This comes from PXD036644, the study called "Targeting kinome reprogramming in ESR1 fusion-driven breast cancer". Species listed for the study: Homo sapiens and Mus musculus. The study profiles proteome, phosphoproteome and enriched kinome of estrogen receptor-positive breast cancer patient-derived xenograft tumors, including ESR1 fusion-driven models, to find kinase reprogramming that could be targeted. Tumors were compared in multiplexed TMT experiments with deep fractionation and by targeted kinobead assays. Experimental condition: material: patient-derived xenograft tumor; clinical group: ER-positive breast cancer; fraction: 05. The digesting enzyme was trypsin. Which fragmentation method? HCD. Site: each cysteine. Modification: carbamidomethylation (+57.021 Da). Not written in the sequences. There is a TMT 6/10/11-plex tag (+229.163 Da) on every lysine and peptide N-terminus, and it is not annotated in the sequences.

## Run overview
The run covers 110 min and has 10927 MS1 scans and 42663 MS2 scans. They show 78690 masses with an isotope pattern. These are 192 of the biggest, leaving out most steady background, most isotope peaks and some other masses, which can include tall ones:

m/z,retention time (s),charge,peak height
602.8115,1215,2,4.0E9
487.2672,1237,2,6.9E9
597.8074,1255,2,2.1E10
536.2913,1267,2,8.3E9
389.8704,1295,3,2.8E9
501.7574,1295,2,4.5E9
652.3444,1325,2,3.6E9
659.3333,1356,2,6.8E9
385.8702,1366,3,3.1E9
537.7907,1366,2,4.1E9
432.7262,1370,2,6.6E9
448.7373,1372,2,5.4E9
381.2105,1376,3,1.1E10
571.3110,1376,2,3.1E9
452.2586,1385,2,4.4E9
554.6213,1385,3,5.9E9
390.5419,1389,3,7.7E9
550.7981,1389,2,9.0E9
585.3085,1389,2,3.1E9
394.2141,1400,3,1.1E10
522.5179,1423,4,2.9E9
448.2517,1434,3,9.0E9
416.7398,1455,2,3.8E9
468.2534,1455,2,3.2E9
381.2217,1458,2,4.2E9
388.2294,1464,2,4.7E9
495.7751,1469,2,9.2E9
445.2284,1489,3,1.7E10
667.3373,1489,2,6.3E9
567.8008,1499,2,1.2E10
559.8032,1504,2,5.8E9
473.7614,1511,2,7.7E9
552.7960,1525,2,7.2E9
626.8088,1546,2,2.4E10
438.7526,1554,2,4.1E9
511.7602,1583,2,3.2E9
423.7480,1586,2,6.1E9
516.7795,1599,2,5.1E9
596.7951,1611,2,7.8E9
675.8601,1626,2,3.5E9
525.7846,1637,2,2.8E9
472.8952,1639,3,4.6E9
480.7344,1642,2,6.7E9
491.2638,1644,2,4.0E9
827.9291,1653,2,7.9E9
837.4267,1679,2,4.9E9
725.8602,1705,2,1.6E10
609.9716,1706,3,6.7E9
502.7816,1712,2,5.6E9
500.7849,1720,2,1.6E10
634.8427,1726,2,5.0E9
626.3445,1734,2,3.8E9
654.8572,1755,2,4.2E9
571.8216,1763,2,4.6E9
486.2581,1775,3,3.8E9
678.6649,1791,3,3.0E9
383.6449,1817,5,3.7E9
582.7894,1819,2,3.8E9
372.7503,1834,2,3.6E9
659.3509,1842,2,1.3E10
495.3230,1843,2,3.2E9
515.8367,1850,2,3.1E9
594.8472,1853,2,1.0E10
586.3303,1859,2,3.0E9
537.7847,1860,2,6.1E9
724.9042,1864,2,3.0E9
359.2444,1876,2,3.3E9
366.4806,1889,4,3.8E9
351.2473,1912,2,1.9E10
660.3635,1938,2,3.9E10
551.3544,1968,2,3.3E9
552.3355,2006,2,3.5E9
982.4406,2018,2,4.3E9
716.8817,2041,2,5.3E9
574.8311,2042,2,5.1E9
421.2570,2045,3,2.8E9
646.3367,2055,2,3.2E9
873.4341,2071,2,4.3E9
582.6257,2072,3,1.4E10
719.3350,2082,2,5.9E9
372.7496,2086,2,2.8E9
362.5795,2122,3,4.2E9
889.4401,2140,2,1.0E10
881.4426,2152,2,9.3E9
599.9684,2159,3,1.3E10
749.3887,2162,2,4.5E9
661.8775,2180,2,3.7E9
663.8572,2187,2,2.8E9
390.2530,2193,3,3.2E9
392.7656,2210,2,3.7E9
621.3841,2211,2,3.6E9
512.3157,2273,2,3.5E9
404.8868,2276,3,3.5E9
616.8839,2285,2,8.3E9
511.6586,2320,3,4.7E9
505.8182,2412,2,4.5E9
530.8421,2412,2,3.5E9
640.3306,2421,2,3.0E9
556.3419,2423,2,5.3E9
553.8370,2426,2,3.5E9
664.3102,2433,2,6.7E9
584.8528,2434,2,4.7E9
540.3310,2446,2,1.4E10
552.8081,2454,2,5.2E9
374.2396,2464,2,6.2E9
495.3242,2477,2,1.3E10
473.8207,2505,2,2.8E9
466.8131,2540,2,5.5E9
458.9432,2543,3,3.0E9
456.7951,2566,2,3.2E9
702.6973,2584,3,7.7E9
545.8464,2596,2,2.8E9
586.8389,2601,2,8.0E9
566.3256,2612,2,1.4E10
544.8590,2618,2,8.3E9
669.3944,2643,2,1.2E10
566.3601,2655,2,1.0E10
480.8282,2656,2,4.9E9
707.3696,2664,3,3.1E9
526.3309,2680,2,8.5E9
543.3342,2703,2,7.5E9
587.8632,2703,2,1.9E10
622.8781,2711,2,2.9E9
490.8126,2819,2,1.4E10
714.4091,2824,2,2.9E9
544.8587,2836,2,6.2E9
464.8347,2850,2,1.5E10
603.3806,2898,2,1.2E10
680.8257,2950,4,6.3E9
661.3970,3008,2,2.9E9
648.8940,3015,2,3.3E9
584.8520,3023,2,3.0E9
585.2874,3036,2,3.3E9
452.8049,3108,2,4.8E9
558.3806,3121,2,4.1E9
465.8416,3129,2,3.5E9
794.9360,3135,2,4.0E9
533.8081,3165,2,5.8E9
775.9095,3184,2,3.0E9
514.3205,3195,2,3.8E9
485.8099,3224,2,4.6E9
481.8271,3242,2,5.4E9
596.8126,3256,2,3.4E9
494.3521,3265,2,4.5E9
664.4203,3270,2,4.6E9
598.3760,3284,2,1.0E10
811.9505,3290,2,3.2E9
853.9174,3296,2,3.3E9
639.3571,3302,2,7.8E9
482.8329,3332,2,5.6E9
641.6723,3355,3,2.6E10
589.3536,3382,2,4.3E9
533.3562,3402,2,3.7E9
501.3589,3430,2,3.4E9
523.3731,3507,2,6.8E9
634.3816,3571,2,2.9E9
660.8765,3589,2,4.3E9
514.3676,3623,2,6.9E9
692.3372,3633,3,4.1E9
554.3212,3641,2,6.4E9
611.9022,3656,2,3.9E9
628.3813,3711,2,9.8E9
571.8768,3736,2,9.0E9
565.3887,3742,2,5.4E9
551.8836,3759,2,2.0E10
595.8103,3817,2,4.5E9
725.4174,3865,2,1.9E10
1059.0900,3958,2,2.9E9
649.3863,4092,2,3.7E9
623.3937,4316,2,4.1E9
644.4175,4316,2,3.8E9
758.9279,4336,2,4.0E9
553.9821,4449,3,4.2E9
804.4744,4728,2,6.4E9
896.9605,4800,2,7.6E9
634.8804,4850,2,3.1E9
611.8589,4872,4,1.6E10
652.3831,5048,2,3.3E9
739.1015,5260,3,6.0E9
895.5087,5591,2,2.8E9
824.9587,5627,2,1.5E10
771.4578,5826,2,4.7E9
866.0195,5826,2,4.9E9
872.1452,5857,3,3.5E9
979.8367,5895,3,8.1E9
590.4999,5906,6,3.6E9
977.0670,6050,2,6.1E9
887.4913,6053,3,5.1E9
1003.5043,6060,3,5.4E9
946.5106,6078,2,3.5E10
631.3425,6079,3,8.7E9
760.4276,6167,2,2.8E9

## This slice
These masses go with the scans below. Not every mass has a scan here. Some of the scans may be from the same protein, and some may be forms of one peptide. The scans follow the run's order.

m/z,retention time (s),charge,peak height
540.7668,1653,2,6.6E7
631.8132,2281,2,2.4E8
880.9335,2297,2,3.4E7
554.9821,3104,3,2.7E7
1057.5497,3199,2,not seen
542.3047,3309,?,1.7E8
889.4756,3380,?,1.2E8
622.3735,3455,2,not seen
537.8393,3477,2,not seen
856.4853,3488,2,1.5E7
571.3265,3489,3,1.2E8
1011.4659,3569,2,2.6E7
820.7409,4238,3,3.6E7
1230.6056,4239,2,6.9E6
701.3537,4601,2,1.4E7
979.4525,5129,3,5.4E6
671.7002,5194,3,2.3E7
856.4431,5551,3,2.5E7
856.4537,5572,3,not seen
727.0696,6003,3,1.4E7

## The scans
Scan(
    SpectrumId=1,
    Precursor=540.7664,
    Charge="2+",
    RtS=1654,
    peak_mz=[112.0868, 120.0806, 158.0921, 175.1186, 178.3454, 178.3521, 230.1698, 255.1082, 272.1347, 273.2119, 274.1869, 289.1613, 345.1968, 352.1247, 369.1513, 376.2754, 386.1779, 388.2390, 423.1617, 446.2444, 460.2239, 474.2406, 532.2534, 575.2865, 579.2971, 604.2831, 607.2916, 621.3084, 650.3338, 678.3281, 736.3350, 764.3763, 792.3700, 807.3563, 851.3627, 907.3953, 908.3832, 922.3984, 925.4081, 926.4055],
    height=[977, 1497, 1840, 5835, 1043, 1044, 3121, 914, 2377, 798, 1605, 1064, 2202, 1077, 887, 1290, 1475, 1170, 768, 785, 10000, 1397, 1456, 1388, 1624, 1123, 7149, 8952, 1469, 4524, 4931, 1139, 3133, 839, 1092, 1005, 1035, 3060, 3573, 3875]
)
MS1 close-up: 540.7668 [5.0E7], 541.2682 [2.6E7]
Call: DDFANNR (confident)
Fragment assignments: 460.2239 (b2); 621.3084 (y5); 607.2916 (b3); 175.1186 (y1); 736.3350 (y6); 678.3281 (b4); 792.3700 (b5); 230.1698 (whole tag); 272.1347 (y2-NH3); 345.1968 (b1); 158.0921 (y1-NH3); 579.2971 (a3); 120.0806 (immonium F); 386.1779 (y3-NH3); 650.3338 (a4); 532.2534 (p-NH3²⁺); 474.2406 (y4); 764.3763 (a5); 604.2831 (y5-NH3); 289.1613 (y2); 112.0868 (immonium R-NH3)

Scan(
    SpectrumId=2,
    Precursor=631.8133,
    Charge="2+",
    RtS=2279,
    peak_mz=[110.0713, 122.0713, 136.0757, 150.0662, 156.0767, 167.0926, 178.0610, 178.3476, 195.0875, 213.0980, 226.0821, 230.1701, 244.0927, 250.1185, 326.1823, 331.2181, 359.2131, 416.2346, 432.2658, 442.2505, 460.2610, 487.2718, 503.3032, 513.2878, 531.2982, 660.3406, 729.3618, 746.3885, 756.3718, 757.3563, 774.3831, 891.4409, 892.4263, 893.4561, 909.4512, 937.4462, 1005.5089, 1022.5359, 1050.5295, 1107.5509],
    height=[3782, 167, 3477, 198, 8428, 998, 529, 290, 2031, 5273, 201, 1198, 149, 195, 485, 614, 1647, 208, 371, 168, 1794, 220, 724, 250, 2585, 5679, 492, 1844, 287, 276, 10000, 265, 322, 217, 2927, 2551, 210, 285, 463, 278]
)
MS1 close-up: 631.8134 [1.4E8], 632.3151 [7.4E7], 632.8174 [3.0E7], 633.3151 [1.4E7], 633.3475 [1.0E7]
Call: ETAENYLGH (confident)
Fragment assignments: 774.3831 (b5); 156.0767 (y1); 660.3406 (b4); 213.0980 (y2); 110.0713 (immonium H); 136.0757 (immonium Y); 909.4512 (a6); 531.2982 (b3); 937.4462 (b6); 195.0875 (y2-H2O); 746.3885 (a5); 460.2610 (b2); 359.2131 (b1); 230.1701 (whole tag); 503.3032 (a3); 331.2181 (a1); 326.1823 (y3); 1050.5295 (b7); 432.2658 (a2); 756.3718 (b5-H2O); 1022.5359 (a7); 1107.5509 (b8); 757.3563 (b5-NH3); 513.2878 (b3-H2O); 226.0821 (internal EN-H2O); 442.2505 (b2-H2O); 244.0927 (internal EN)

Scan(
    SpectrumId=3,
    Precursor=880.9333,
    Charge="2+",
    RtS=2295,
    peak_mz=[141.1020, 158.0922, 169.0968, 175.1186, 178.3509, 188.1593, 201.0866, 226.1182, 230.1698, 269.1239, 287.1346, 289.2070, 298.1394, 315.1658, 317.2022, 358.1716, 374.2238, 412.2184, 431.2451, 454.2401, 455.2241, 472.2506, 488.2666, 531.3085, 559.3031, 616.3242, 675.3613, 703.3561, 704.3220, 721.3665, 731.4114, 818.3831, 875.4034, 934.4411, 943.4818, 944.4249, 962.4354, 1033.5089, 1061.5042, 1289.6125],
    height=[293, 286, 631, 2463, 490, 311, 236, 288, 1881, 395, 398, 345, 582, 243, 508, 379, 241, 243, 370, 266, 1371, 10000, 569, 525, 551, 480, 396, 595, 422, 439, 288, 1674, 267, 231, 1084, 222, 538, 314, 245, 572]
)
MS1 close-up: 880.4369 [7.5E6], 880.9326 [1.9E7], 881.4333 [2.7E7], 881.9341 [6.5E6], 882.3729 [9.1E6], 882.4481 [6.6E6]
Call: SGGGAGSN[Deamidated]GSVLDPAER (confident)
Fragment assignments: 472.2506 (y4); 175.1186 (y1); 230.1698 (whole tag); 818.3831 (b8); 455.2241 (y4-NH3); 943.4818 (y9); 169.0968 (internal PA); 703.3561 (b7); 298.1394 (internal PAE); 1289.6125 (b13); 488.2666 (b4); 559.3031 (b5); 962.4354 (b10); 531.3085 (a5); 317.2022 (b1); 616.3242 (b6); 287.1346 (y2-NH3); 675.3613 (a7); 358.1716 (y3-NH3); 431.2451 (b3); 289.2070 (a1); 1033.5089 (a11); 141.1020 (internal PA-CO); 158.0922 (y1-NH3); 875.4034 (b9); 454.2401 (y4-H2O); 1061.5042 (b11); 374.2238 (b2); 201.0866 (internal AE); 934.4411 (a10); 944.4249 (b10-H2O)

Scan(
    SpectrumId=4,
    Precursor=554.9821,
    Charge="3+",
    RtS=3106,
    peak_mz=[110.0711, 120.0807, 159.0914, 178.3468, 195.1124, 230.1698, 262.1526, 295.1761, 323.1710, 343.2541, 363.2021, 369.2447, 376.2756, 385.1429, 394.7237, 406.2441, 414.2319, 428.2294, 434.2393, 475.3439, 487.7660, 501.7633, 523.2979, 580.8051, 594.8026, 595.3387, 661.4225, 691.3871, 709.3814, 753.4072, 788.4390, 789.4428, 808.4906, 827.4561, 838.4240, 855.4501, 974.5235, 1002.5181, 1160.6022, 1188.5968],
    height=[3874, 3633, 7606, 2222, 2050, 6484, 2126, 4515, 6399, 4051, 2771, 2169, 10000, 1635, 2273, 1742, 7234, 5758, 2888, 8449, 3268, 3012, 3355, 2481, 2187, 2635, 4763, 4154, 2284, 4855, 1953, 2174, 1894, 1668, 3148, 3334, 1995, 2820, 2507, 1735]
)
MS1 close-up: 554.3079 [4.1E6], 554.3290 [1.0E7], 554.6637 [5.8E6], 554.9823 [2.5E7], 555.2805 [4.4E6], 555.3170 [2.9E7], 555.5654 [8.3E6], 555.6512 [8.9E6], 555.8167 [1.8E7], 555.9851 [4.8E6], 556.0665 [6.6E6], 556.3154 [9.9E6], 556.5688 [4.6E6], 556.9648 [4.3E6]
Call: RPENEFWVK (confident)
Fragment assignments: 376.2756 (y1); 475.3439 (y2); 159.0914 (immonium W); 230.1698 (whole tag); 428.2294 (b5²⁺); 661.4225 (y3); 120.0807 (immonium F); 855.4501 (b5); 838.4240 (b5-NH3); 501.7633 (b6²⁺); 1002.5181 (b6); 595.3387 (b3-NH3); 1160.6022 (a7); 709.3814 (b4-NH3); 594.8026 (b7²⁺); 974.5235 (a6); 808.4906 (y4); 1188.5968 (b7); 827.4561 (a5)

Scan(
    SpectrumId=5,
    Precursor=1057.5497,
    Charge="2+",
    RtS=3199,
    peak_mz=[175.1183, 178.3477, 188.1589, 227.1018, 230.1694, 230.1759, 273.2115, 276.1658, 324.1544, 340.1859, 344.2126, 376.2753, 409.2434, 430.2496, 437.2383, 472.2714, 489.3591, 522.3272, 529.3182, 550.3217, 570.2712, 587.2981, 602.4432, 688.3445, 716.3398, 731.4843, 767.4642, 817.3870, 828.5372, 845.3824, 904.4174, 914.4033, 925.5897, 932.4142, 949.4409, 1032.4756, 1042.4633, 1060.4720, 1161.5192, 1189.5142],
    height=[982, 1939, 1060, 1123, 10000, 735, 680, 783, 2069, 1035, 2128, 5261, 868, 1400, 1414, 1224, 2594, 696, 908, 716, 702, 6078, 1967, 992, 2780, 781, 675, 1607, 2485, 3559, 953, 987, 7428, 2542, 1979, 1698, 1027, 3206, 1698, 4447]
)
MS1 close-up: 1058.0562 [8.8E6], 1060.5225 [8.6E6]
Call: NQDEESQEPPELLK (confident)
Fragment assignments: 230.1694 (whole tag); 925.5897 (y6); 587.2981 (b3); 376.2753 (y1); 1189.5142 (b8); 845.3824 (b5); 1060.4720 (b7); 716.3398 (b4); 489.3591 (y2); 932.4142 (b6); 828.5372 (y5); 344.2126 (b1); 324.1544 (internal EPP); 602.4432 (y3); 1032.4756 (a7); 1161.5192 (a8); 817.3870 (a5); 437.2383 (internal PPEL); 472.2714 (b2); 227.1018 (internal EP); 340.1859 (internal PEL); 1042.4633 (b7-H2O); 688.3445 (a4); 914.4033 (b6-H2O); 904.4174 (a6); 731.4843 (y4); 550.3217 (internal PPELL); 570.2712 (b3-NH3)

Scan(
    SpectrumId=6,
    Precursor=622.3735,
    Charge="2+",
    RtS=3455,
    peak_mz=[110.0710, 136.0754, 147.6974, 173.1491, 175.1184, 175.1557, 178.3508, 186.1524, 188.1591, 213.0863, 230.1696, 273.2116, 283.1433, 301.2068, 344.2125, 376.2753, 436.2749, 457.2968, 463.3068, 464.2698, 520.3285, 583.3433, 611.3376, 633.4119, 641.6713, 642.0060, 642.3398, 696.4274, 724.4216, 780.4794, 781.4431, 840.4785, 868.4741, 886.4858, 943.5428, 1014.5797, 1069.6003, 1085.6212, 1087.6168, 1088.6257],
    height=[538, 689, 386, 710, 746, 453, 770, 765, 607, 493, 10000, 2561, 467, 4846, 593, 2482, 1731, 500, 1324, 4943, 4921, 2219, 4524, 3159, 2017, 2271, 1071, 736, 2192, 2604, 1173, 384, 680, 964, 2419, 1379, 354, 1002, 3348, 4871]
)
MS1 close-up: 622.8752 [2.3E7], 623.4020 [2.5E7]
Call: AYFLGSK (confident)
Fragment assignments: 230.1696 (whole tag); 464.2698 (b2); 520.3285 (y3); 301.2068 (b1); 611.3376 (b3); 633.4119 (y4); 780.4794 (y5); 273.2116 (a1); 376.2753 (y1); 943.5428 (y6); 583.3433 (a3); 724.4216 (b4); 436.2749 (a2); 463.3068 (y2); 781.4431 (b5); 696.4274 (a4); 136.0754 (immonium Y); 868.4741 (b6); 840.4785 (a6)

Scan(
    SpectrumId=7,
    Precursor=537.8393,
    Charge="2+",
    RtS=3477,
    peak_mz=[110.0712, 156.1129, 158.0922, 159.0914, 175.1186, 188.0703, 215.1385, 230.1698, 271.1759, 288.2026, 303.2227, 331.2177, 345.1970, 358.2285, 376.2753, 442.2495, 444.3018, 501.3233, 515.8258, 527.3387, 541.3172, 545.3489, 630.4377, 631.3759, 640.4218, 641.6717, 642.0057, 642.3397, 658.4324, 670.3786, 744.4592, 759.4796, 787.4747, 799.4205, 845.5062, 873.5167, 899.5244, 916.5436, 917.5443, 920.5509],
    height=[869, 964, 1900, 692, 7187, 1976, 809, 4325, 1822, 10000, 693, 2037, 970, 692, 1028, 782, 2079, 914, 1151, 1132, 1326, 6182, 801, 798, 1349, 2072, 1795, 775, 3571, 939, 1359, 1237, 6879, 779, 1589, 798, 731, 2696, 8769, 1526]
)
Call: TLTIELR (confident)
Fragment assignments: 288.2026 (y2); 175.1186 (y1); 787.4747 (b5); 545.3489 (b3); 230.1698 (whole tag); 658.4324 (b4); 444.3018 (b2); 331.2177 (b1); 158.0922 (y1-NH3); 271.1759 (y2-NH3); 744.4592 (y6); 640.4218 (b4-H2O); 759.4796 (a5); 527.3387 (b3-H2O); 215.1385 (internal LT); 630.4377 (a4); 631.3759 (y5); 303.2227 (a1)

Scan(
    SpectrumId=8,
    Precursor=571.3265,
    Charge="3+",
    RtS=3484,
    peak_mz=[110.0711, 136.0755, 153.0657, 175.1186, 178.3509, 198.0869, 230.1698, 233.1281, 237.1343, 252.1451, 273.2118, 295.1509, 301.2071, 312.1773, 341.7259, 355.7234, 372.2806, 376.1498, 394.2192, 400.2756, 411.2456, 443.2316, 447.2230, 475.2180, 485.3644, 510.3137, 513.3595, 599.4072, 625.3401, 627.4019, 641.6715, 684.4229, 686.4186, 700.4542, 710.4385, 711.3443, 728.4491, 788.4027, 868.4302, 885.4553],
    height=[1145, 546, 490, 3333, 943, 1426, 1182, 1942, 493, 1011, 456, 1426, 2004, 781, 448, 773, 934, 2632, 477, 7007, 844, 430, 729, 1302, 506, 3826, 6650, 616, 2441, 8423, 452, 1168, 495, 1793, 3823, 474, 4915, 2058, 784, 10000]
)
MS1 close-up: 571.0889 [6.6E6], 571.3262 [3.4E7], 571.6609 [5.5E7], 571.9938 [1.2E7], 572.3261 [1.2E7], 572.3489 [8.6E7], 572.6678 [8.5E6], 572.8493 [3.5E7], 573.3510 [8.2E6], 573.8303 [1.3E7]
Call: AVINTVPYDVVHR (confident)
Fragment assignments: 885.4553 (y7); 627.4019 (b4); 400.2756 (b2); 513.3595 (b3); 728.4491 (b5); 510.3137 (y4); 710.4385 (b5-H2O); 175.1186 (y1); 376.1498 (internal PYD); 625.3401 (y5); 788.4027 (y6); 301.2071 (b1); 700.4542 (a5); 295.1509 (y2-NH3); 475.2180 (internal VPYD); 230.1698 (whole tag); 110.0711 (immonium H); 372.2806 (a2); 411.2456 (y3); 868.4302 (y7-NH3); 312.1773 (y2); 599.4072 (a4); 136.0755 (immonium Y); 485.3644 (a3); 237.1343 (internal VH); 394.2192 (y3-NH3); 711.3443 (internal PYDVVH); 273.2118 (a1); 443.2316 (y7²⁺)

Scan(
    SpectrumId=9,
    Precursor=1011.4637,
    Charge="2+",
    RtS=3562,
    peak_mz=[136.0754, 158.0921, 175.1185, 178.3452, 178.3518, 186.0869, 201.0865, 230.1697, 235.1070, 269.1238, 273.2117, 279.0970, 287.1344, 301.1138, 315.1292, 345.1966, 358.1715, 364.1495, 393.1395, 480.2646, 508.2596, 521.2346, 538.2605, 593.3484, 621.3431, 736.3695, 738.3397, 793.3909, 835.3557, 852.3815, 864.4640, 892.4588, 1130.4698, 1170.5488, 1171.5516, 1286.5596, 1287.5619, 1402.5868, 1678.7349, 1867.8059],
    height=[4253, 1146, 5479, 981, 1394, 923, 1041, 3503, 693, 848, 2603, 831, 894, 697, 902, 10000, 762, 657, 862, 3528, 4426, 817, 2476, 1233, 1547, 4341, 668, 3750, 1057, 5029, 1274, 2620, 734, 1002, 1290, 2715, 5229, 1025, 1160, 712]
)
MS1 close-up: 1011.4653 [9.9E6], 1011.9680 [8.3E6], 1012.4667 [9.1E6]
Call: DYIDGVYDNAEYAER (confident)
Fragment assignments: 345.1966 (b1); 175.1185 (y1); 852.3815 (y7); 508.2596 (b2); 736.3695 (b4); 136.0754 (immonium Y); 793.3909 (b5); 480.2646 (a2); 230.1697 (whole tag); 1286.5596 (y11); 892.4588 (b6); 538.2605 (y4); 621.3431 (b3); 1171.5516 (b8 iso1); 864.4640 (a6); 593.3484 (a3); 158.0921 (y1-NH3); 835.3557 (y7-NH3); 201.0865 (internal AE); 1170.5488 (b8); 186.0869 (internal NA); 315.1292 (internal NAE); 287.1344 (y2-NH3); 393.1395 (internal YDN); 279.0970 (internal YD); 521.2346 (y4-NH3); 358.1715 (y3-NH3); 1130.4698 (y9); 301.1138 (internal DNA); 235.1070 (internal YA); 738.3397 (y6); 364.1495 (internal AEY)

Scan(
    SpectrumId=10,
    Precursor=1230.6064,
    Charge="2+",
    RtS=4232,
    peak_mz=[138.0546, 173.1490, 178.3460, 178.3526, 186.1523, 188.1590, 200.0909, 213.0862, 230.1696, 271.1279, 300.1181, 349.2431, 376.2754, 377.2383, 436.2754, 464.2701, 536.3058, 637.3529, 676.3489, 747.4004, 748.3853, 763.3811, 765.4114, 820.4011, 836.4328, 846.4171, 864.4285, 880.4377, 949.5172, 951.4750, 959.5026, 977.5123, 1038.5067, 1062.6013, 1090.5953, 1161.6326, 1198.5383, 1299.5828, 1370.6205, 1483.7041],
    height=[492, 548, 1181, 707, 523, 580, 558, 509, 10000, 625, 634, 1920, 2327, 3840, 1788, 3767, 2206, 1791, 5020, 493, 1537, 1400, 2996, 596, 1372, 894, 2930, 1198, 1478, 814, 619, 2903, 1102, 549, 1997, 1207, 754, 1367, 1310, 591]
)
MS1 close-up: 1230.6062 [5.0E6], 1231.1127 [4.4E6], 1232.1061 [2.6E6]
Call: FSPDSTLLATCSADQTCK (confident)
Fragment assignments: 230.1696 (whole tag); 676.3489 (b4); 377.2383 (b1); 464.2701 (b2); 765.4114 (y4); 864.4285 (b6); 977.5123 (b7); 376.2754 (y1); 536.3058 (y2); 1090.5953 (b8); 349.2431 (a1); 637.3529 (y3); 436.2754 (a2); 748.3853 (y4-NH3); 949.5172 (a7); 763.3811 (b5); 836.4328 (a6); 1299.5828 (y9); 1370.6205 (y10); 1161.6326 (b9); 880.4377 (y5); 1038.5067 (y7); 846.4171 (b6-H2O); 951.4750 (y6); 1198.5383 (y8); 300.1181 (internal SPD); 959.5026 (b7-H2O); 1483.7041 (y11); 1062.6013 (a8); 213.0862 (internal PD); 747.4004 (y4-H2O)

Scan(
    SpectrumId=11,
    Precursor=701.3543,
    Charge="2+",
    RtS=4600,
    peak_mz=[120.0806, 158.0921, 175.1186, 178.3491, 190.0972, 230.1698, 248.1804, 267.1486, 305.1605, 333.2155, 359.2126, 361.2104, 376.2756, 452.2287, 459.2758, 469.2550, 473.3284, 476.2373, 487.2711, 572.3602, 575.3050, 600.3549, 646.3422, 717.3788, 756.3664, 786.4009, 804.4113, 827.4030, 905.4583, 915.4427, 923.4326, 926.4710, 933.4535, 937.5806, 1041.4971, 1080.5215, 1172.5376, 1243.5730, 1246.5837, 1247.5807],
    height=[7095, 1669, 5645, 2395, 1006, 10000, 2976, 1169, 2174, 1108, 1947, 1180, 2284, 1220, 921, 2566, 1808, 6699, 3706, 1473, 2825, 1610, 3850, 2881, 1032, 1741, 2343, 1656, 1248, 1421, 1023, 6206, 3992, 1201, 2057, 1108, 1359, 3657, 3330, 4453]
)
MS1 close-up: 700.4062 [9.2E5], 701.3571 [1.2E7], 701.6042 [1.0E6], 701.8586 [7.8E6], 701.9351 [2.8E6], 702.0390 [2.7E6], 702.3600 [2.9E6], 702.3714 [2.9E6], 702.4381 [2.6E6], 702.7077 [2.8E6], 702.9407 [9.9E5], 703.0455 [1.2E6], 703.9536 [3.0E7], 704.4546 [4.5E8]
Call: MDVAASEFFR (confident)
Fragment assignments: 230.1698 (whole tag); 120.0806 (immonium F); 476.2373 (b2); 926.4710 (y8); 175.1186 (y1); 933.4535 (b7); 646.3422 (b4); 717.3788 (b5); 575.3050 (b3); 469.2550 (y3); 804.4113 (b6); 305.1605 (y2-NH3); 1041.4971 (y9); 786.4009 (b6-H2O); 158.0921 (y1-NH3); 827.4030 (y7); 915.4427 (b7-H2O); 905.4583 (a7); 452.2287 (y3-NH3); 361.2104 (b1); 333.2155 (a1); 1080.5215 (b8); 756.3664 (y6)

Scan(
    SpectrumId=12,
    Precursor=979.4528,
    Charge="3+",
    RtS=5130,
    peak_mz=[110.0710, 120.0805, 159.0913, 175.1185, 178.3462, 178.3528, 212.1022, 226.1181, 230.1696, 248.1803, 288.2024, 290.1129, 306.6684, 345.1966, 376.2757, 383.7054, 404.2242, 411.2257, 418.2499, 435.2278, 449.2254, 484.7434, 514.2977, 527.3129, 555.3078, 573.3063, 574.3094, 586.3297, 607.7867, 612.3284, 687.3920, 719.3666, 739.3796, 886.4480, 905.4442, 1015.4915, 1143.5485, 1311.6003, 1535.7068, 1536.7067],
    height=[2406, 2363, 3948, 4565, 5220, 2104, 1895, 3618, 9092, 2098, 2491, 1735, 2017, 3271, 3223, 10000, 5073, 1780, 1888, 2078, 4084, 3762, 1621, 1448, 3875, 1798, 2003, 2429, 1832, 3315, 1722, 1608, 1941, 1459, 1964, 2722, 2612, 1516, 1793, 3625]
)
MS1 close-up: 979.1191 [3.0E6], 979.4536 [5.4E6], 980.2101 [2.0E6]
Call: unidentified

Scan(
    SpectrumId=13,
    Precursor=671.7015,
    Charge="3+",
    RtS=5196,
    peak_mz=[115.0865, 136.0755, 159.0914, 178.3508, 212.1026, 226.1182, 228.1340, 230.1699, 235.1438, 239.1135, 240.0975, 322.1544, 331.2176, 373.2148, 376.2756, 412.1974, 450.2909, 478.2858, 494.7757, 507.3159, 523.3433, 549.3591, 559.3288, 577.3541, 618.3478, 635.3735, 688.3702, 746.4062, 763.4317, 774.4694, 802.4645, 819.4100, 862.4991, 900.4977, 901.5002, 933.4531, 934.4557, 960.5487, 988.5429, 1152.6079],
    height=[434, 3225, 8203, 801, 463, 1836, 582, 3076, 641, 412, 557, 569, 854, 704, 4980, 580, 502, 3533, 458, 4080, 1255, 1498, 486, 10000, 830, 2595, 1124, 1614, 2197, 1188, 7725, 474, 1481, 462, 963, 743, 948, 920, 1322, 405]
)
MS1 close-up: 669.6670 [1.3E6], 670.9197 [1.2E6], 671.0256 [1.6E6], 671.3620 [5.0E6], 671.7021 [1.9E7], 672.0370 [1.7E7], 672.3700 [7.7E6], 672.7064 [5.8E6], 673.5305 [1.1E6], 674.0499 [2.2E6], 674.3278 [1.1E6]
Call: TFVPQWYVQQMK (confident)
Fragment assignments: 577.3541 (b3); 159.0914 (immonium W); 802.4645 (b5); 376.2756 (y1); 507.3159 (y2); 478.2858 (b2); 136.0755 (immonium Y); 230.1699 (whole tag); 635.3735 (y3); 763.4317 (y4); 226.1182 (internal PQ); 746.4062 (y4-NH3); 549.3591 (a3); 862.4991 (y5); 988.5429 (b6); 774.4694 (a5); 960.5487 (a6); 331.2176 (b1); 618.3478 (y3-NH3); 228.1340 (internal VQ); 412.1974 (internal PQW); 450.2909 (a2)

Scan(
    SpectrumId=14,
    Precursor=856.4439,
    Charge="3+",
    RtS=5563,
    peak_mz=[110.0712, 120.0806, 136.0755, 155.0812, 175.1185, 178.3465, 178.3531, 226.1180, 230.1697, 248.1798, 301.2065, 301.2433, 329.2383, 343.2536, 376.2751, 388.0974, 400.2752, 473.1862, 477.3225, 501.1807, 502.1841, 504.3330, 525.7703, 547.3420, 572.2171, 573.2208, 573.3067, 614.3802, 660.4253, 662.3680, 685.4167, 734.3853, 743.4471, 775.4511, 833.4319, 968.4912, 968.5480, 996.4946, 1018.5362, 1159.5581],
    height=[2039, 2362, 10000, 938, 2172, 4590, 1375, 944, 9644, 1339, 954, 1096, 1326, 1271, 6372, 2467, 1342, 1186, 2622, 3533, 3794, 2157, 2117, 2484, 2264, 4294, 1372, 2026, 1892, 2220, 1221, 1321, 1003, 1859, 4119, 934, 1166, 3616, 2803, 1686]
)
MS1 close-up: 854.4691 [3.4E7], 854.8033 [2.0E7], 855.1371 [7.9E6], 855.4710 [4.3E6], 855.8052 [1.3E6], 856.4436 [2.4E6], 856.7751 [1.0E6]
Call: AVFDGNYYYYLPWAHTK isolated at M+1 (probable)
Fragment assignments: 136.0755 (immonium Y); 230.1697 (whole tag); 376.2751 (y1); 833.4319 (b6); 996.4946 (b7); 477.3225 (y2); 547.3420 (b3); 120.0806 (immonium F); 662.3680 (b4); 110.0712 (immonium H); 614.3802 (y3); 1159.5581 (b8); 400.2752 (b2); 685.4167 (y4); 968.5480 (y6); 301.2065 (b1)

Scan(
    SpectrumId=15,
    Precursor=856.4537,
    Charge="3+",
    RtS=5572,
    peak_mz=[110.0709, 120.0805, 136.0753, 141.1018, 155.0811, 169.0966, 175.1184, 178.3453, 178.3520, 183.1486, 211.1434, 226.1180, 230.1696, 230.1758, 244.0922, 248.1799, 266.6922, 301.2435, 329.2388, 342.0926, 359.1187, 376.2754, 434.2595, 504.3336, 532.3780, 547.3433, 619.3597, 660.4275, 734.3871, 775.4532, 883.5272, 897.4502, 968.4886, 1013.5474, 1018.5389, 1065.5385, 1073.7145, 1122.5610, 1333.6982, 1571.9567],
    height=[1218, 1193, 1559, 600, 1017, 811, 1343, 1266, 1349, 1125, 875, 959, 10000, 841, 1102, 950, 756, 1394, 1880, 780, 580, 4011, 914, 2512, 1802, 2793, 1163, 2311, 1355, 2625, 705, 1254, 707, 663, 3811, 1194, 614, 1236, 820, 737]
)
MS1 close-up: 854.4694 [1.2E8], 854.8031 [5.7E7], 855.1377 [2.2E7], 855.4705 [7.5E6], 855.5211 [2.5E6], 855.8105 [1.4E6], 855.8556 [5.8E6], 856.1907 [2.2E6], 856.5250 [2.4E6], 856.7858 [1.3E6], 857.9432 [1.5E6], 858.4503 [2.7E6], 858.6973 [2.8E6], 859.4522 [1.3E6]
Call: FGLLDQDLSNIGPAYDN[Deamidated]QK (confident)
Fragment assignments: 230.1696 (whole tag); 376.2754 (y1); 1018.5389 (b7); 547.3433 (b3); 775.4532 (b5); 504.3336 (y2); 660.4275 (b4); 136.0753 (immonium Y); 734.3871 (y4); 897.4502 (y5); 1122.5610 (y8); 1065.5385 (y7); 120.0805 (immonium F); 619.3597 (y3); 244.0922 (internal DQ); 155.0811 (internal GP); 226.1180 (internal GPA); 434.2595 (b2); 169.0966 (internal PA); 968.4886 (y6); 141.1018 (internal PA-CO); 359.1187 (internal DQD)

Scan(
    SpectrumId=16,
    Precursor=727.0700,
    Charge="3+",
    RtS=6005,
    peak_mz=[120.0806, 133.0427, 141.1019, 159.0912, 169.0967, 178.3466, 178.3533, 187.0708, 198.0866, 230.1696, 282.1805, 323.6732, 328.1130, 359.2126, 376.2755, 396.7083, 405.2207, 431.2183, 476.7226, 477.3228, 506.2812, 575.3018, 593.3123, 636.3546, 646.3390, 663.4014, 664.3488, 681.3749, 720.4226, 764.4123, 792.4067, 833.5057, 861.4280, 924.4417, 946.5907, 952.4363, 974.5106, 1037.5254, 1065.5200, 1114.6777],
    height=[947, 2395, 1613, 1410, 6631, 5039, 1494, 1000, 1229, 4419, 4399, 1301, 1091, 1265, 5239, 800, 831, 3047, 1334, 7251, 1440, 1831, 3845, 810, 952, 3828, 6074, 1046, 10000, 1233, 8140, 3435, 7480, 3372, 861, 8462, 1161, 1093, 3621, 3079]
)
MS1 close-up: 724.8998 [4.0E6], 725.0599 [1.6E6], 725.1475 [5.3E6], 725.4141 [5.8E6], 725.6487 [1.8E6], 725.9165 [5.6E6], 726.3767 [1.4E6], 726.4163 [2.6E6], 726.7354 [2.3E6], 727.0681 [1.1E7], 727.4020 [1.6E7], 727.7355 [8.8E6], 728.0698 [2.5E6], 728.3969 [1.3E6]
Call: EFSAQCIPALLGWTK (confident)
Fragment assignments: 720.4226 (y4); 952.4363 (b6); 792.4067 (b5); 477.3228 (y2); 169.0967 (internal PA); 664.3488 (b4); 376.2755 (y1); 230.1696 (whole tag); 282.1805 (internal IPA); 593.3123 (b3); 663.4014 (y3); 1065.5200 (b7); 833.5057 (y5); 924.4417 (a6); 1114.6777 (y8); 133.0427 (immonium C(cam)); 575.3018 (b3-H2O); 141.1019 (internal PA-CO); 506.2812 (b2); 159.0912 (immonium W); 359.2126 (b1); 764.4123 (a5); 1037.5254 (a7); 646.3390 (b4-H2O); 120.0806 (immonium F); 946.5907 (y6); 636.3546 (a4)

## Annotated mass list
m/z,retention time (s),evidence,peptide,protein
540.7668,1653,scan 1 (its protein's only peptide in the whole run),DDFANNR,CAPN7 (rests on one peptide)
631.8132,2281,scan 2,ETAENYLGH,HSPA9
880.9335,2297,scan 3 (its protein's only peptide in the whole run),SGGGAGSN[Deamidated]GSVLDPAER,PLEC (or a close relative) (rests on one peptide)
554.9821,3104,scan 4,RPENEFWVK,TMLHE
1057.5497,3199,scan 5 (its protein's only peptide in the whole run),NQDEESQEPPELLK,Abcf1 (rests on one peptide)
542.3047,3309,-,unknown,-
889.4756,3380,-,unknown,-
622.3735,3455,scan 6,AYFLGSK,CD109
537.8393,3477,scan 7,TLTIELR,TMLHE
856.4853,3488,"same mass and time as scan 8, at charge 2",AVINTVPYDVVHR,TMLHE
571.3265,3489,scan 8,AVINTVPYDVVHR,TMLHE
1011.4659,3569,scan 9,DYIDGVYDNAEYAER,CD109
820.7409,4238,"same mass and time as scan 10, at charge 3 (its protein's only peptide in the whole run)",FSPDSTLLATCSADQTCK,MLST8 (rests on one peptide)
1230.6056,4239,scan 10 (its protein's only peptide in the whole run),FSPDSTLLATCSADQTCK,MLST8 (rests on one peptide)
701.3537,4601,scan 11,MDVAASEFFR,ENO1
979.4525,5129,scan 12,unknown,-
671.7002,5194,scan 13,TFVPQWYVQQMK,ZC3HAV1
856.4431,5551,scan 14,AVFDGNYYYYLPWAHTK isolated at M+1,MYOF
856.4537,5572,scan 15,FGLLDQDLSNIGPAYDN[Deamidated]QK,ASH2L
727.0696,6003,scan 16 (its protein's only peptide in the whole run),EFSAQCIPALLGWTK,LTN1 (rests on one peptide)

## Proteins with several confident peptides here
- Scans 4, 7 and 8: 3 peptides of Trimethyllysine dioxygenase, mitochondrial (TMLHE, Q9NVH6). These scans cover residues 339-351 and 358-373 of its 421 residues.
- Scans 6 and 9: 2 peptides of CD109 antigen (CD109, Q6YHK3). These scans cover residues 445-451 and 649-663 of its 1445 residues.